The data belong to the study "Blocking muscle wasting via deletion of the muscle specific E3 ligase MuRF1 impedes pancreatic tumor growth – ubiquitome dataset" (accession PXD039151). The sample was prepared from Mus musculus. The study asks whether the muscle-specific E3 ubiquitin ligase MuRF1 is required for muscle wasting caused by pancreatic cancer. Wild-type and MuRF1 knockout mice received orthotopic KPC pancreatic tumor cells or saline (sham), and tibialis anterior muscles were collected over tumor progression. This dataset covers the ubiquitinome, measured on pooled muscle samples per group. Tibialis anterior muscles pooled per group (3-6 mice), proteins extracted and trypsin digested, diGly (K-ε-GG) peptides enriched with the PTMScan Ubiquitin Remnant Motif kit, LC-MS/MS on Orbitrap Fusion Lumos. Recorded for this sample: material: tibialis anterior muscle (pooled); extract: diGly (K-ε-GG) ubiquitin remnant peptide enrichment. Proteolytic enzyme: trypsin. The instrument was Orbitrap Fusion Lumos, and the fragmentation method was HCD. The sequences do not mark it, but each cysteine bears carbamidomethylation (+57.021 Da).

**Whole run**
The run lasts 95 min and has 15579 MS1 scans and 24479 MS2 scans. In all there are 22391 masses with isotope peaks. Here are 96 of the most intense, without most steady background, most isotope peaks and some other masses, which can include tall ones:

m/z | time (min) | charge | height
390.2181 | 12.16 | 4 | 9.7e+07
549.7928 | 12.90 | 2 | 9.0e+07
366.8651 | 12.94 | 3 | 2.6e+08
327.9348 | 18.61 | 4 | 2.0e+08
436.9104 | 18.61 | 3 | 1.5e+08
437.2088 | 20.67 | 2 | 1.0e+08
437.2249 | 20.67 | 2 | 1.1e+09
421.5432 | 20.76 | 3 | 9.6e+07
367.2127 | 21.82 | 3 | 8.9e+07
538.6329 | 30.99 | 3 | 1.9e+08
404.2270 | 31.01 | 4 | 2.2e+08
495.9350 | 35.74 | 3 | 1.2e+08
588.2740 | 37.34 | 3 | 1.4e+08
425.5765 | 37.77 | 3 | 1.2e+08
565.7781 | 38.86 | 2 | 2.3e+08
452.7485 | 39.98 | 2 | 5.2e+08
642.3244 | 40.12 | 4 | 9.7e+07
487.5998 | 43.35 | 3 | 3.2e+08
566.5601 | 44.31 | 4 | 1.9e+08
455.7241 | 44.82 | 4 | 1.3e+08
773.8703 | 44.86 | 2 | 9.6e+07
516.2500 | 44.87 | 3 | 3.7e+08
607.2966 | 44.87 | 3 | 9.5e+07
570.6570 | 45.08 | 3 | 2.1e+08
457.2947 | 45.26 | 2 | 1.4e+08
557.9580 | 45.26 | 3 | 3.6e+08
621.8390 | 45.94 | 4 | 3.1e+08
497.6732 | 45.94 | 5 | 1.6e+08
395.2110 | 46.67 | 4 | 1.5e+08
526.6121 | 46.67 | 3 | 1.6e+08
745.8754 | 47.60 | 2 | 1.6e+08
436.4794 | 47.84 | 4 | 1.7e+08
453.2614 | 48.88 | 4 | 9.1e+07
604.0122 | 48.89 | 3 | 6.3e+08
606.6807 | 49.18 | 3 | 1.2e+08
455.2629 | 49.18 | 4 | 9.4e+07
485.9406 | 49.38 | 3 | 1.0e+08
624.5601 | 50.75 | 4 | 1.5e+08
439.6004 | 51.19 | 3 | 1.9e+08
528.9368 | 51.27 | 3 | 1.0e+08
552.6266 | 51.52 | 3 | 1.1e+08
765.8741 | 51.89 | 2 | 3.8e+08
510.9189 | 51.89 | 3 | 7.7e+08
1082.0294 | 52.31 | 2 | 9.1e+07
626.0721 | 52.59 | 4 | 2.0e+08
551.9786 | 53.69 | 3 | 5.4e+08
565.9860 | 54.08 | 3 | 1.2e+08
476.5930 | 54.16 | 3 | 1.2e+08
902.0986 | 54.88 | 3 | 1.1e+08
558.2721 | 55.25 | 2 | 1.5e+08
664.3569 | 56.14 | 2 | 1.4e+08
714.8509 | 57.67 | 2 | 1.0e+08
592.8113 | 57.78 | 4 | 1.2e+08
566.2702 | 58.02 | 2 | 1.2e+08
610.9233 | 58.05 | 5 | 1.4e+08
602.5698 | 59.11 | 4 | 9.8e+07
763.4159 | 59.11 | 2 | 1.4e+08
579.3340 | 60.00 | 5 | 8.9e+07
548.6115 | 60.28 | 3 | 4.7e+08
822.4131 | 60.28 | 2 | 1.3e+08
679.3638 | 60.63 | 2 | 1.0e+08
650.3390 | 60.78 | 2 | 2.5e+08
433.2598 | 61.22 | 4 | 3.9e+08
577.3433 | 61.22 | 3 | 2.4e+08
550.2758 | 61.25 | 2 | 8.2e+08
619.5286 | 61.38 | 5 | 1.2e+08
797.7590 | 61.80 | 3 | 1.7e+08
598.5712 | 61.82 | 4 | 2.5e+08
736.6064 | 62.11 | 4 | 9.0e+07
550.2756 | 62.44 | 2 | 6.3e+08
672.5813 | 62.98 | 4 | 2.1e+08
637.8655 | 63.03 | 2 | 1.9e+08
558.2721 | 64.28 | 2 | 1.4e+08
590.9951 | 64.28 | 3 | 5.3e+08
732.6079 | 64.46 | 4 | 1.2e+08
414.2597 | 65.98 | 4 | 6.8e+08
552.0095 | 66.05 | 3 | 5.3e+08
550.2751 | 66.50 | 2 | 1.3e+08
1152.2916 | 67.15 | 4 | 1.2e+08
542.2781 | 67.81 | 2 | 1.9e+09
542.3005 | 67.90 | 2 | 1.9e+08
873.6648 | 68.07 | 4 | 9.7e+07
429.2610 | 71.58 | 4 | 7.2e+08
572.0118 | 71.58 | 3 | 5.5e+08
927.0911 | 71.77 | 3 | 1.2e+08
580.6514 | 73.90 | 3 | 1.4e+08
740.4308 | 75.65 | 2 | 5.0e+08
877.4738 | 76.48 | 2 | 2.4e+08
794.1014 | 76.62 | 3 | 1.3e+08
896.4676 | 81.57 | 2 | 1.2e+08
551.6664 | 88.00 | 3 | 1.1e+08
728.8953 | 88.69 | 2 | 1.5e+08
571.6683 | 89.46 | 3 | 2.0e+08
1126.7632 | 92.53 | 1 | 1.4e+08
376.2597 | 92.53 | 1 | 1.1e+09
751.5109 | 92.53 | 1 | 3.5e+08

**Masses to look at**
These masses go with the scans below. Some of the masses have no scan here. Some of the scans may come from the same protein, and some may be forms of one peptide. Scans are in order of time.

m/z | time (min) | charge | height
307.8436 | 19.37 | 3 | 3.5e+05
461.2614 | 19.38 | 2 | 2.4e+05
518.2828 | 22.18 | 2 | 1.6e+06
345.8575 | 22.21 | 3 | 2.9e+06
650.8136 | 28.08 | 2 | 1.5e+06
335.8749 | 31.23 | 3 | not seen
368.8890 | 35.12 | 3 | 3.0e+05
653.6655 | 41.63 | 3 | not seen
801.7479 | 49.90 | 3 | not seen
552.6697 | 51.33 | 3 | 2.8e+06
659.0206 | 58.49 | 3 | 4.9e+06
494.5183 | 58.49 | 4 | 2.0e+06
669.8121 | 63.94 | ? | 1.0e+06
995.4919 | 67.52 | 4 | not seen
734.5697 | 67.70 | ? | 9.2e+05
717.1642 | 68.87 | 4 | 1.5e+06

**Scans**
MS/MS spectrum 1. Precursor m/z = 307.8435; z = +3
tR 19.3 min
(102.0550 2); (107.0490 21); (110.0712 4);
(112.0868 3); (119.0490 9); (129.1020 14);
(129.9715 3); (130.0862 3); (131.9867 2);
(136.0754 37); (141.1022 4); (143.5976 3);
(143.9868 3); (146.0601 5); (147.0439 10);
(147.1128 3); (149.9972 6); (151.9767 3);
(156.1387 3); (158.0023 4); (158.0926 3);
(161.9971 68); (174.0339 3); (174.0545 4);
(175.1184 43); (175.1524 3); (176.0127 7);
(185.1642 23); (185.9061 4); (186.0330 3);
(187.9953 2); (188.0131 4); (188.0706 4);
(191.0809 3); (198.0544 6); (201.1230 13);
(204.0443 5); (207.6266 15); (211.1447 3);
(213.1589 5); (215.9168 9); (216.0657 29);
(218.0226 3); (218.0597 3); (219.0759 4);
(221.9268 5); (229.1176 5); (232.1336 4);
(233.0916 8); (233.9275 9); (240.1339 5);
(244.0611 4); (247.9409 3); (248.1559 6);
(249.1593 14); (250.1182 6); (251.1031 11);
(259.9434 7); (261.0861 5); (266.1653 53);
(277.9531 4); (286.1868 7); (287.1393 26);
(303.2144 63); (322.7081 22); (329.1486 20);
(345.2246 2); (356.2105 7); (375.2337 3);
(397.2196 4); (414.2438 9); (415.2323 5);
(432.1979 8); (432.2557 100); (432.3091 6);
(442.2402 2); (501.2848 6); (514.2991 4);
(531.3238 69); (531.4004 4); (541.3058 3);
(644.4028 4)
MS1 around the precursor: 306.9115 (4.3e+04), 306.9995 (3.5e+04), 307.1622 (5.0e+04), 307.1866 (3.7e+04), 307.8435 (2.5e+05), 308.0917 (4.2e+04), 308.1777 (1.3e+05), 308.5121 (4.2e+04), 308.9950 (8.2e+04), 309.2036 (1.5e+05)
Fragment annotation: 175.1184 (y1); 303.2144 (y2); 432.2557 (y3); 531.3238 (y4); 266.1653 (y4^2); 644.4028 (y5); 322.7081 (y5^2); 158.0926 (y1-17); 286.1868 (y2-17); 143.5976 (y2-17^2); 414.2438 (y3-18); 415.2323 (y3-17); 207.6266 (y3-18^2); 514.2991 (y4-17); 261.0861 (b2-17); 250.1182 (a2); 185.1642 (int. IV-28); 201.1230 (int. VE-28); 213.1589 (int. IV); 229.1176 (int. VE); 102.0550 (imm E); 112.0868 (imm R-17); 136.0754 (imm Y)
Peptide candidates:
1) NYIVEKR, high, 99%
From: Titin (Ttn, A2ASS6)

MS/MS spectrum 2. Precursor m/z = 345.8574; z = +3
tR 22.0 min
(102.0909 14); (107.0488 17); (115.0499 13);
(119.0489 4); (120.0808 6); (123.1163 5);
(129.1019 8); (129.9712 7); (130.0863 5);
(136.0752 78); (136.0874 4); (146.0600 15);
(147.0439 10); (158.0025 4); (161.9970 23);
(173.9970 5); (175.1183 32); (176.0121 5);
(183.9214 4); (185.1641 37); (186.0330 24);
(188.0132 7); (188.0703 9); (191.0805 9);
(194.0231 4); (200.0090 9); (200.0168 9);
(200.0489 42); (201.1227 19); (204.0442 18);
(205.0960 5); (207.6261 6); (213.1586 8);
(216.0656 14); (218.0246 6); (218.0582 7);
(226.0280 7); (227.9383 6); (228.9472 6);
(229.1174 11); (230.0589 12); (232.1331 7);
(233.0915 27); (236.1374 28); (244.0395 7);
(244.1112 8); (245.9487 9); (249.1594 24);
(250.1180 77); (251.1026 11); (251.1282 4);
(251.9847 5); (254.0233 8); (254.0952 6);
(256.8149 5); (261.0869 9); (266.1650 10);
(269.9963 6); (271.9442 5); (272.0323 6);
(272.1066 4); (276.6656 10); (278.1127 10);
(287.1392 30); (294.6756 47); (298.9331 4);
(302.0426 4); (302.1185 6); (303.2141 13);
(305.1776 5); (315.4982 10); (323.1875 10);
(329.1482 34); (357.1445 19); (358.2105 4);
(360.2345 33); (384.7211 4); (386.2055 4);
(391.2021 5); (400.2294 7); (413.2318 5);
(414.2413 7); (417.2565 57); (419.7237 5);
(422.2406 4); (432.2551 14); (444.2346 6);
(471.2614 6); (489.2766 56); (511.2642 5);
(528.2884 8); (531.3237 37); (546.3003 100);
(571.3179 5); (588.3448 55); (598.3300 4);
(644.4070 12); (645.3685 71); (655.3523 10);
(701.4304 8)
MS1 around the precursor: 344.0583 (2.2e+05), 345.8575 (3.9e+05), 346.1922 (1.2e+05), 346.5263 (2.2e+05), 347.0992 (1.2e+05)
Compared with scan 1, the neutral mass is about 114.04 Da heavier. The peaks in common include that scan's y1. Shifted by that mass, divided by the ion's charge: scan 1's y2 to 417.2565, y3 to 546.3003, y4 to 645.3685, y4^2 to 323.1875.
Fragment annotation: 175.1183 (y1); 417.2565 (y2); 546.3003 (y3); 645.3685 (y4); 323.1875 (y4^2); 278.1127 (b2); 391.2021 (b3); 400.2294 (y2-17); 528.2884 (y3-18); 261.0869 (b2-17); 250.1180 (a2); 136.0752 (imm Y)
Peptide candidates:
1) NYIVEK(gg)R, high, 99%
From: Titin (Ttn, A2ASS6)

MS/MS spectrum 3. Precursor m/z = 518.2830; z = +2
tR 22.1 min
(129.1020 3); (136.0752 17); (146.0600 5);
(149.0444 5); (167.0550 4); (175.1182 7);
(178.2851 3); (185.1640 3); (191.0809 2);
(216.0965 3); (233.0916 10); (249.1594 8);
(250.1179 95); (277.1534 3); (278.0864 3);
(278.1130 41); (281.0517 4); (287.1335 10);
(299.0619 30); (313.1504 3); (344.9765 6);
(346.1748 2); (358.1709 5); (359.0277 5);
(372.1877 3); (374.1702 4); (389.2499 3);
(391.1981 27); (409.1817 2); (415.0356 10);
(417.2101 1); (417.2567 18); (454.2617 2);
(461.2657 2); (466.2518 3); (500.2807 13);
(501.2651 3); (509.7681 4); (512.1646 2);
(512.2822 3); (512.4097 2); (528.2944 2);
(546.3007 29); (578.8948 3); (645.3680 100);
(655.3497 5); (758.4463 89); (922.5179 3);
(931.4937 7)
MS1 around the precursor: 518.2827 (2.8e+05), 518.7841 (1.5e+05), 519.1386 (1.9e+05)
The same neutral mass as scan 2, at another charge and at about the same time. The peaks in common include that scan's b2, b3, y1, y2, y3 and y4.
Fragment annotation: 175.1182 (y1); 417.2567 (y2); 546.3007 (y3); 645.3680 (y4); 758.4463 (y5); 461.2657 (y6^2); 278.1130 (b2); 391.1981 (b3); 528.2944 (y3-18); 374.1702 (b3-17); 250.1179 (a2); 509.7681 (prec-17^2); 249.1594 (int. YI-28); 277.1534 (int. YI); 372.1877 (int. EK(gg)); 136.0752 (imm Y)
Peptide candidates:
1) NYIVEK(gg)R, high, 99%
From: Titin (Ttn, A2ASS6)

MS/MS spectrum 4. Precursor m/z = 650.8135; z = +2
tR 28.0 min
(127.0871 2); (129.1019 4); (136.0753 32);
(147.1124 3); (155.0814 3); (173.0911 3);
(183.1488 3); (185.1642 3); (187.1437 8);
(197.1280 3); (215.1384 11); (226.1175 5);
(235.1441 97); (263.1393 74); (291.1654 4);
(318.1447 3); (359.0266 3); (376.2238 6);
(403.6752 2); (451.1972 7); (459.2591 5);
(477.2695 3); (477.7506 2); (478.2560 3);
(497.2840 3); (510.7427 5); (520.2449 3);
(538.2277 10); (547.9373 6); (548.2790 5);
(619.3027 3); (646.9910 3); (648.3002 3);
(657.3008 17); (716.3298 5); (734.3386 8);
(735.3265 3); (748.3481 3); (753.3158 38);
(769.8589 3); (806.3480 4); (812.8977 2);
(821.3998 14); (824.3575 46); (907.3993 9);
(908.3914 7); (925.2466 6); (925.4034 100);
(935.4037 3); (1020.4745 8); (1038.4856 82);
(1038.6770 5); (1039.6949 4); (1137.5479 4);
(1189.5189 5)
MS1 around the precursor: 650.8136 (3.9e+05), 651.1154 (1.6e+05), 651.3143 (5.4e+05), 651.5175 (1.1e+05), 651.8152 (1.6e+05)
Fragment annotation: 147.1124 (y1); 291.1654 (y3); 451.1972 (y4); 538.2277 (y5); 753.3158 (y7); 824.3575 (y8); 925.4034 (y9); 1038.4856 (y10); 1137.5479 (y11); 263.1393 (b2); 376.2238 (b3); 477.2695 (b4); 129.1019 (y1-18); 806.3480 (y8-18); 403.6752 (y8-18^2); 907.3993 (y9-18); 1020.4745 (y10-18); 510.7427 (y10-18^2); 459.2591 (b4-18); 235.1441 (a2); 155.0814 (int. TA-18); 173.0911 (int. TA); 187.1437 (int. IT-28); 197.1280 (int. IT-18); 215.1384 (int. IT); 136.0753 (imm Y)
Peptide candidates:
1) YVITATNSCGSK, high, 99%
From: Titin (Ttn, A2ASS6)

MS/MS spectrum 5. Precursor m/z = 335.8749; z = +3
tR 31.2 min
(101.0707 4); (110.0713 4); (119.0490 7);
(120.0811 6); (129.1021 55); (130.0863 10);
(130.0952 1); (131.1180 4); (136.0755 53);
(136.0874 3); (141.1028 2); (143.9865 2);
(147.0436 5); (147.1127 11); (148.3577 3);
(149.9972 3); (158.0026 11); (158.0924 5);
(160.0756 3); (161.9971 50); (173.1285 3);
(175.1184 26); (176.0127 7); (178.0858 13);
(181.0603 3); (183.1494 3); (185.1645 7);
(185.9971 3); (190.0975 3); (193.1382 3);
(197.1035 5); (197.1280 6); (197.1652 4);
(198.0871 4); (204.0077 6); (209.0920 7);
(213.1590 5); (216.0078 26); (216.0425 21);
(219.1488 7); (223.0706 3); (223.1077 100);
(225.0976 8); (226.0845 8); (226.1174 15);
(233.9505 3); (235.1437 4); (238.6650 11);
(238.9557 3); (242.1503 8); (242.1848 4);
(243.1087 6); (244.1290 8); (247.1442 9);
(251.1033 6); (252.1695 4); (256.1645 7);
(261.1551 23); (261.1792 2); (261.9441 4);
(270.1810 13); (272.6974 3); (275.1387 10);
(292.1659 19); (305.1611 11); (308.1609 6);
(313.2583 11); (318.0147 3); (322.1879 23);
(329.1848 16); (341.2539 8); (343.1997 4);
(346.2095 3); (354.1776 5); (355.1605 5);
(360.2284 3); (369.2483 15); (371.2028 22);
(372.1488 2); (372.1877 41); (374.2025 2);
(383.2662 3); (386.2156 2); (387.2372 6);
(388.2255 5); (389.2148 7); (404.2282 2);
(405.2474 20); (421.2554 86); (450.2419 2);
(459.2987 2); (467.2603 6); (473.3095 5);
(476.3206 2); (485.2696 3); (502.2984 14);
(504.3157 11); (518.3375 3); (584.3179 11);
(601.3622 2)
Fragment annotation: 147.1127 (y1); 261.1551 (y2); 389.2148 (y3); 502.2984 (y4); 601.3622 (y5); 292.1659 (b2); 405.2474 (b3); 504.3157 (b4); 129.1021 (y1-18); 130.0863 (y1-17); 244.1290 (y2-17); 371.2028 (y3-18); 372.1877 (y3-17); 485.2696 (y4-17); 275.1387 (b2-17); 387.2372 (b3-18); 388.2255 (b3-17); 421.2554 (b7-18^2); 476.3206 (a4); 341.2539 (int. KIV); 101.0707 (imm Q); 136.0755 (imm Y)
Peptide candidates:
1) YKIVLQNK, high, 99%
From: Titin (Ttn, A2ASS6)

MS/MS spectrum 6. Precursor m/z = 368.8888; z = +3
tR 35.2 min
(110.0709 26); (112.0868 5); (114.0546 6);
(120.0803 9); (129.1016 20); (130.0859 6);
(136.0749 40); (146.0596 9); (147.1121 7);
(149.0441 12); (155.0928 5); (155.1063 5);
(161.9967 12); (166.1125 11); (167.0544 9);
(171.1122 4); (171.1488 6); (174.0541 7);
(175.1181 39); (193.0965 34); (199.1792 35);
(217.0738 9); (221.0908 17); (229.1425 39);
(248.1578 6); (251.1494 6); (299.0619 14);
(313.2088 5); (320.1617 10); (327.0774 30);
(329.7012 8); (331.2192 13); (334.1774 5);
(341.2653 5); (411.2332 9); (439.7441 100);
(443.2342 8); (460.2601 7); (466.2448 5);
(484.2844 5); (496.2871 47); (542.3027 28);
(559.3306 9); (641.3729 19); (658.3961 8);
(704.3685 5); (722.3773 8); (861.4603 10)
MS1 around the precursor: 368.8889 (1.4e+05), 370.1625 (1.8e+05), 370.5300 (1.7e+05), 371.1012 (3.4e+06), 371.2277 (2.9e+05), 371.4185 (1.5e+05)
Fragment annotation: 175.1181 (y1); 331.2192 (y2); 166.1125 (y2^2); 460.2601 (y3); 559.3306 (y4); 658.3961 (y5); 329.7012 (y5^2); 411.2332 (y6^2); 439.7441 (y7^2); 496.2871 (y8^2); 313.2088 (y2-18); 443.2342 (y3-17); 542.3027 (y4-17); 641.3729 (y5-17); 861.4603 (y7-17); 199.1792 (a2); 171.1122 (int. IG); 193.0965 (int. GY-28); 221.0908 (int. GY); 320.1617 (int. GYV); 334.1774 (int. IGY); 484.2844 (int. VVER); 112.0868 (imm R-17); 136.0749 (imm Y)
Peptide candidates:
1) IIGYVVERR, high, 99%
From: Titin (Ttn, A2ASS6)

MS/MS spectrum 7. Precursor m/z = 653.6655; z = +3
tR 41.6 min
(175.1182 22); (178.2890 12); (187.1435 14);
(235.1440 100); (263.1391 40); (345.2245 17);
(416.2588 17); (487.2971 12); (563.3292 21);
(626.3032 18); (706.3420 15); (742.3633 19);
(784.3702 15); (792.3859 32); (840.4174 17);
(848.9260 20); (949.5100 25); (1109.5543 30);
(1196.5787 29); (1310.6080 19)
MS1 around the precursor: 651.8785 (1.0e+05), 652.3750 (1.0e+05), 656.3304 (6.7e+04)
Against scan 4, the neutral mass is about 658.36 Da heavier. Shared peaks include scan 4's b2. Moved by the same mass: that scan's y3 to 949.5100 (y8 here), y4 to 1109.5543 (y9 here), y5 to 1196.5787 (y10 here).
Fragment annotation: 175.1182 (y1); 345.2245 (y3); 416.2588 (y4); 563.3292 (y5); 949.5100 (y8); 1109.5543 (y9); 1196.5787 (y10); 1310.6080 (y11); 706.3420 (y12^2); 792.3859 (y14^2); 848.9260 (y15^2); 263.1391 (b2); 840.4174 (y15-17^2); 235.1440 (a2)
Peptide candidates:
1) YVITATNSCGSK(gg)FAAVR, high, 99%
From: Titin (Ttn, A2ASS6)

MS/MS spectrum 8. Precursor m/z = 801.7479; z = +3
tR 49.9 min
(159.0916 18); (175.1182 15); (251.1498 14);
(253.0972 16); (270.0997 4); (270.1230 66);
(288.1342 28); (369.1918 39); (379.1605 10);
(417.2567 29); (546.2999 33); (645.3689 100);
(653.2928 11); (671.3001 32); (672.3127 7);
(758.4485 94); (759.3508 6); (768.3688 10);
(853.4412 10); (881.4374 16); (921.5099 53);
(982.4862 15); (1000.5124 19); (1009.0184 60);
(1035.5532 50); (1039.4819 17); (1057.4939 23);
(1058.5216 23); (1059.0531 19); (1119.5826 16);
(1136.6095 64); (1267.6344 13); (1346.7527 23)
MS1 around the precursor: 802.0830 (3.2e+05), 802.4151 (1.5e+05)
Compared with scan 3, this peptide measures about 1367.67 Da heavier. Recurring here: scan 3's y1, y2, y3, y4 and y5.
Fragment annotation: 175.1182 (y1); 417.2567 (y2); 546.2999 (y3); 645.3689 (y4); 758.4485 (y5); 921.5099 (y6); 1035.5532 (y7); 1136.6095 (y8); 1346.7527 (y10); 1009.0184 (y17^2); 288.1342 (b2); 1057.4939 (b10); 1267.6344 (b12); 1119.5826 (y8-17); 1000.5124 (y17-17^2); 270.1230 (b2-18); 369.1918 (b3-18); 1039.4819 (b10-18); 379.1605 (int. TNY); 159.0916 (imm W)
Peptide candidates:
1) WTVPEKDGGSPITNYIVEK(gg)R, high, 99%
From: Titin (Ttn, A2ASS6)

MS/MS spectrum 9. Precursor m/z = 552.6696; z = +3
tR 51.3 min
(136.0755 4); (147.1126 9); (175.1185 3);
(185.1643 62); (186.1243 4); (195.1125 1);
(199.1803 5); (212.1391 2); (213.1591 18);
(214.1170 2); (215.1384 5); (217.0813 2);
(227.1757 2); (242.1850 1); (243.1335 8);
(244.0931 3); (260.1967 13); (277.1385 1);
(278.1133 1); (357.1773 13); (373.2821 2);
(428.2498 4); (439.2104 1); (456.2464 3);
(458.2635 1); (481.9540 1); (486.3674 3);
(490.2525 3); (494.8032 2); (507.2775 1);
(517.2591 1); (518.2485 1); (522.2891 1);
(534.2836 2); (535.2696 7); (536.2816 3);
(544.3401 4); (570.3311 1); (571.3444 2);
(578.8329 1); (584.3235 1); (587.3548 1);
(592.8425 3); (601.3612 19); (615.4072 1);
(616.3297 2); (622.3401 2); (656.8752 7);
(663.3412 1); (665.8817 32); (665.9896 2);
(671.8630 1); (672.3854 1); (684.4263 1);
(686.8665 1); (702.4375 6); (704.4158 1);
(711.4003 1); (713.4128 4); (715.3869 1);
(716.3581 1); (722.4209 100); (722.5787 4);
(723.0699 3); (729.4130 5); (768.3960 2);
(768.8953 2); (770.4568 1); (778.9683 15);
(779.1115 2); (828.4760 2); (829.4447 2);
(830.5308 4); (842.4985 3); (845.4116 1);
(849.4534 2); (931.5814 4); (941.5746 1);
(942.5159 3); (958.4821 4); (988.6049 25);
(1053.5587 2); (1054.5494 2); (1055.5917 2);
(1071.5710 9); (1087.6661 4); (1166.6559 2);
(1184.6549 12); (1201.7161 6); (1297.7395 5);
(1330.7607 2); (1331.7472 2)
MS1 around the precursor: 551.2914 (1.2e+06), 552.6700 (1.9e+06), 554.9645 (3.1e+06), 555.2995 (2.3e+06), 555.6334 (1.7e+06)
Fragment annotation: 147.1126 (y1); 260.1967 (y2); 373.2821 (y3); 486.3674 (y4); 615.4072 (y5); 702.4375 (y6); 830.5308 (y7); 931.5814 (y8); 988.6049 (y9); 494.8032 (y9^2); 1087.6661 (y10); 544.3401 (y10^2); 1201.7161 (y11); 601.3612 (y11^2); 1330.7607 (y12); 665.8817 (y12^2); 722.4209 (y13^2); 481.9540 (y13^3); 778.9683 (y14^2); 213.1591 (b2); 242.1850 (y2-18); 684.4263 (y6-18); 592.8425 (y11-17^2); 656.8752 (y12-18^2); 713.4128 (y13-18^2); 770.4568 (y14-17^2); 185.1643 (a2); 186.1243 (int. NV-28); 199.1803 (int. II-28); 214.1170 (int. NV); 215.1384 (int. IE-28); 217.0813 (int. SE); 227.1757 (int. II); 243.1335 (int. IE); 244.0931 (int. EN); 357.1773 (int. IEN); 456.2464 (int. IENV); 458.2635 (int. KSEL)
Peptide candidates:
1) VIIENVGTKSELIIK, high, 99%
From: Titin (Ttn, A2ASS6)

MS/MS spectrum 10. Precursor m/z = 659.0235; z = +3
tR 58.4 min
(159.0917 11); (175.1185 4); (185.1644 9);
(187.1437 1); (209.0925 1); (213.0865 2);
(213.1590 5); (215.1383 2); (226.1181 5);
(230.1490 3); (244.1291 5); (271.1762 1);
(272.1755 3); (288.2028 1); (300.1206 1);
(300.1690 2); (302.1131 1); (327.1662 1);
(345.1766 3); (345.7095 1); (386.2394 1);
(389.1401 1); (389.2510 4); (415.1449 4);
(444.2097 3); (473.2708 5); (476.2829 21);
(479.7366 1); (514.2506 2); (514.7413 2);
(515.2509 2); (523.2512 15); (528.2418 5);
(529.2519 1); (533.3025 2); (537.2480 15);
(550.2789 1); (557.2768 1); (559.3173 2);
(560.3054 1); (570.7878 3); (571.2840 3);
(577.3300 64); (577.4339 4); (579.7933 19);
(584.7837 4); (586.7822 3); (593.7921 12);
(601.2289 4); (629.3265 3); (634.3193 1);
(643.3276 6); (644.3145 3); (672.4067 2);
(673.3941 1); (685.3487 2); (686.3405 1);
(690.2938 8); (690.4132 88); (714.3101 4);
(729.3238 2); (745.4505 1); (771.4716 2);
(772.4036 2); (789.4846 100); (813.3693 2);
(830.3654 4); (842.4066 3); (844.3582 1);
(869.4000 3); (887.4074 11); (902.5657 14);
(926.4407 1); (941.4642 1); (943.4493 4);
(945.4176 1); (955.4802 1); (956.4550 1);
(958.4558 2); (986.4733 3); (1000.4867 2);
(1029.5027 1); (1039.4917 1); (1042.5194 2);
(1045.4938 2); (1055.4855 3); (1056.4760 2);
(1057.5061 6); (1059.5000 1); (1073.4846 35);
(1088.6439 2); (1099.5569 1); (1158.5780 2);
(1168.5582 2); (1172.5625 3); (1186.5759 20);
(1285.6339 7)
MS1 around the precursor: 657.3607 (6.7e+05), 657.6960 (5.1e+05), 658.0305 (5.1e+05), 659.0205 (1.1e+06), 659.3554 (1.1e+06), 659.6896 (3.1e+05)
Fragment annotation: 175.1185 (y1); 288.2028 (y2); 389.2510 (y3); 476.2829 (y4); 577.3300 (y5); 690.4132 (y6); 345.7095 (y6^2); 789.4846 (y7); 902.5657 (y8); 1088.6439 (y9); 244.1291 (b2); 345.1766 (b3); 473.2708 (b4); 685.3487 (b6); 887.4074 (b8); 444.2097 (b8^2); 1073.4846 (b9); 537.2480 (b9^2); 1186.5759 (b10); 593.7921 (b10^2); 1285.6339 (b11); 643.3276 (b11^2); 271.1762 (y2-17); 559.3173 (y5-18); 560.3054 (y5-17); 672.4067 (y6-18); 673.3941 (y6-17); 771.4716 (y7-18); 386.2394 (y7-18^2); 226.1181 (b2-18); 327.1662 (b3-18); 869.4000 (b8-18); 1055.4855 (b9-18); 528.2418 (b9-18^2); 1168.5582 (b10-18); 584.7837 (b10-18^2); 634.3193 (b11-18^2); 1045.4938 (a9); 1158.5780 (a10); 185.1644 (int. IV-28); 187.1437 (int. IT-28); 213.0865 (int. PD); 213.1590 (int. IV); 215.1383 (int. IT); 230.1490 (int. KT); 272.1755 (int. WI-28); 300.1206 (int. PDS); 300.1690 (int. WI); 302.1131 (int. DW); 415.1449 (int. PDSD); 601.2289 (int. PDSDW); 714.3101 (int. PDSDWI); 159.0917 (imm W)
Peptide candidates:
1) DKTKPDSDWIVITSTLR, high, 99%
From: Titin (Ttn, A2ASS6)

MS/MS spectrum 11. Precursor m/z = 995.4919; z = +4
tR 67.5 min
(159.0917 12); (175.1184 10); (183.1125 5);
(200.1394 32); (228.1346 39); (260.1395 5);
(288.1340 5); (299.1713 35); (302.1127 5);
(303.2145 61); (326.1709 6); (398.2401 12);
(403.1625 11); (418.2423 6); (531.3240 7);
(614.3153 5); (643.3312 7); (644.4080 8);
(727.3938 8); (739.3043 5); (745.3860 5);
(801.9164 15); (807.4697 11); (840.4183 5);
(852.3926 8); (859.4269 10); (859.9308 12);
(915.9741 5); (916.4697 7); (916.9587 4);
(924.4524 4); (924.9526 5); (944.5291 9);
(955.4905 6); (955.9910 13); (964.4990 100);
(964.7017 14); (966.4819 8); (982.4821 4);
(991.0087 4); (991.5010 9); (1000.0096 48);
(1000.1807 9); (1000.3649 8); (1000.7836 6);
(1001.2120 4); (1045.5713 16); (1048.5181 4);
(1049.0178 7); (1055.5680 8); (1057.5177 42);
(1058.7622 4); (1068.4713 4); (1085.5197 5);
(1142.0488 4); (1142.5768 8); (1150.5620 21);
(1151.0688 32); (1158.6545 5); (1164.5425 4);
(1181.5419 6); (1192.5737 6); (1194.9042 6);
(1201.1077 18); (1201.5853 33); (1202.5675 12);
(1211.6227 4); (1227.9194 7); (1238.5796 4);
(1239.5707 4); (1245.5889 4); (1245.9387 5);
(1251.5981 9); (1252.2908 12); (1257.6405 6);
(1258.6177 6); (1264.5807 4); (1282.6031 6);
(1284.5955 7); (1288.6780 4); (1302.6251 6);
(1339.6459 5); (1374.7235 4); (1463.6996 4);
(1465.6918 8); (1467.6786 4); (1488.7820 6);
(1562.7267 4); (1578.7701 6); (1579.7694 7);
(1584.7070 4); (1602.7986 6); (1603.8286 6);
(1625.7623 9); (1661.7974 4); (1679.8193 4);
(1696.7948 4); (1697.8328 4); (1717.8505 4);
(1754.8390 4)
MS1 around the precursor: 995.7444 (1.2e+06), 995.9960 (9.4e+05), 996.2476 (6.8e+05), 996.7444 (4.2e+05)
Fragment annotation: 175.1184 (y1); 303.2145 (y2); 418.2423 (y3); 531.3240 (y4); 644.4080 (y5); 807.4697 (y6); 944.5291 (y7); 1045.5713 (y8); 1158.6545 (y9); 1374.7235 (y11); 1488.7820 (y13); 1602.7986 (y14); 801.9164 (y14^2); 1717.8505 (y15); 859.4269 (y15^2); 915.9741 (y16^2); 964.4990 (y17^2); 643.3312 (y17^3); 1000.0096 (y18^2); 1057.5177 (y19^2); 1150.5620 (y20^2); 1201.1077 (y21^2); 1257.6405 (y22^2); 1562.7267 (y27^2); 228.1346 (b2); 299.1713 (b3); 398.2401 (b4); 614.3153 (b6); 727.3938 (b7); 1055.5680 (b10); 1302.6251 (b12); 1465.6918 (b13); 1578.7701 (b14); 1679.8193 (b15); 840.4183 (b15^2); 1467.6786 (b27^2); 955.4905 (y17-18^2); 955.9910 (y17-17^2); 991.5010 (y18-17^2); 1048.5181 (y19-18^2); 1049.0178 (y19-17^2); 1142.0488 (y20-17^2); 1192.5737 (y21-17^2); 1661.7974 (b15-18); 924.4524 (b16-18^2); 924.9526 (b16-17^2); 200.1394 (a2); 991.0087 (prec-18^4); 260.1395 (int. TW-28); 288.1340 (int. TW); 302.1127 (int. WD); 326.1709 (int. PLD); 403.1625 (int. TWD); 159.0917 (imm W); 859.9308 (y15^2+i); 916.4697 (y16^2+i); 1151.0688 (y20^2+i); 1579.7694 (b14+i)
Peptide candidates:
1) NLAVTDIKAESCYLTWDAPLDNGGSEITHYIIDKR, high, 99%
From: Titin (Ttn, A2ASS6)

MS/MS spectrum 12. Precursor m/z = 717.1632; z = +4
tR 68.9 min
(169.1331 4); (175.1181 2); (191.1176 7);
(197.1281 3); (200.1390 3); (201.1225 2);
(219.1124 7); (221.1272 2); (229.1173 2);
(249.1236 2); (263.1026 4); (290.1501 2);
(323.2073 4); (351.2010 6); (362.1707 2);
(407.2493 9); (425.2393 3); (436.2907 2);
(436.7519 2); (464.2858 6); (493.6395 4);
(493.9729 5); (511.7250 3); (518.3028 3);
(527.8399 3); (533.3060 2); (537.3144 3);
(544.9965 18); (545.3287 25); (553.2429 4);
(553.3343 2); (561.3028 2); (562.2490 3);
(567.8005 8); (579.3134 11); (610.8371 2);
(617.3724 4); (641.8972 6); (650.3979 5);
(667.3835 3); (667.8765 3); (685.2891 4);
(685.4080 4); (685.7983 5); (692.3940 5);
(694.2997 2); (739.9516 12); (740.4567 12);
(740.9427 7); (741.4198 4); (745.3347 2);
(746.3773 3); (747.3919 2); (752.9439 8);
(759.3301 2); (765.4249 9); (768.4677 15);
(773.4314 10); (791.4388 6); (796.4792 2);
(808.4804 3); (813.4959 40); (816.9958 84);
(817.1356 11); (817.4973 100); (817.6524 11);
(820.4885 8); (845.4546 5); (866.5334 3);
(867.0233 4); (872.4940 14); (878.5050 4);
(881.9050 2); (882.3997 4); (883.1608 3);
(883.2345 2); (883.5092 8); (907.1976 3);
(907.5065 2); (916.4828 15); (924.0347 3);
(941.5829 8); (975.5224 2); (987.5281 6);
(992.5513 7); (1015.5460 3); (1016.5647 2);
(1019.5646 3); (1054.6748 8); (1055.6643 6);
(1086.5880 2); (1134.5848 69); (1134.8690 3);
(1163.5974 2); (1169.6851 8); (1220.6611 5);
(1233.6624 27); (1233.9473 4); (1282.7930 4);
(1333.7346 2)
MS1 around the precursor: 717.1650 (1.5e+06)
Fragment annotation: 518.3028 (y4); 617.3724 (y5); 813.4959 (y7); 407.2493 (y7^2); 941.5829 (y8); 1054.6748 (y9); 527.8399 (y9^2); 1169.6851 (y10); 1282.7930 (y11); 641.8972 (y11^2); 739.9516 (y13^2); 493.6395 (y13^3); 768.4677 (y14^2); 816.9958 (y15^2); 544.9965 (y15^3); 866.5334 (y16^2); 924.0347 (y17^2); 741.4198 (y20^3); 219.1124 (b2); 290.1501 (b3); 545.3287 (b5); 773.4314 (b7); 872.4940 (b8); 436.7519 (b8^2); 1019.5646 (b9); 1134.5848 (b10); 567.8005 (b10^2); 1233.6624 (b11); 817.1356 (b23^3); 796.4792 (y7-17); 808.4804 (y15-17^2); 191.1176 (a2); 169.1331 (int. VP-28); 197.1281 (int. VP); 201.1225 (int. VT); 229.1173 (int. VE); 263.1026 (int. FD); 351.2010 (int. VPGP); 362.1707 (int. VFD); 425.2393 (int. PVLD); 464.2858 (int. PGPVL); 579.3134 (int. PGPVLD); 667.3835 (int. PVVTNR); 493.9729 (y13^3+i); 740.4567 (y13^2+i); 817.4973 (y15^2+i)
Peptide candidates:
1) FAAVRVEVFDVPGPVLDLKPVVTNRK, high, 99%
From: Titin (Ttn, A2ASS6)

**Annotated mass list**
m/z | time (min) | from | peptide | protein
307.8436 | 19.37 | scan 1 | NYIVEKR | Ttn
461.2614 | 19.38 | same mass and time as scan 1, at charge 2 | NYIVEKR | Ttn
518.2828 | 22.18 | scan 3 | NYIVEK(gg)R | Ttn
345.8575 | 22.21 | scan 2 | NYIVEK(gg)R | Ttn
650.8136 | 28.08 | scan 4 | YVITATNSCGSK | Ttn
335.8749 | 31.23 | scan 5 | YKIVLQNK | Ttn
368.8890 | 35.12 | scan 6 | IIGYVVERR | Ttn
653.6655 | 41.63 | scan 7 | YVITATNSCGSK(gg)FAAVR | Ttn
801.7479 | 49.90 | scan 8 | WTVPEKDGGSPITNYIVEK(gg)R | Ttn
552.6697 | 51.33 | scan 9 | VIIENVGTKSELIIK | Ttn
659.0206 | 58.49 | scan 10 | DKTKPDSDWIVITSTLR | Ttn
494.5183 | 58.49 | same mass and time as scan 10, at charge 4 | DKTKPDSDWIVITSTLR | Ttn
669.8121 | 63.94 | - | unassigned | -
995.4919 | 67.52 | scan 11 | NLAVTDIKAESCYLTWDAPLDNGGSEITHYIIDKR | Ttn
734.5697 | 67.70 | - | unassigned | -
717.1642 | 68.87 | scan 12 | FAAVRVEVFDVPGPVLDLKPVVTNRK | Ttn

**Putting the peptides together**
- Scans 1, 2, 3, 4, 5, 6, 7, 8, 9, 10, 11 and 12: 10 peptides of Titin (Ttn, A2ASS6). These scans cover residues 14856-14863, 14910-14918, 15893-15912, 16631-16647, 16939-16953, 16963-17000 and 17292-17326 of its 35213 residues.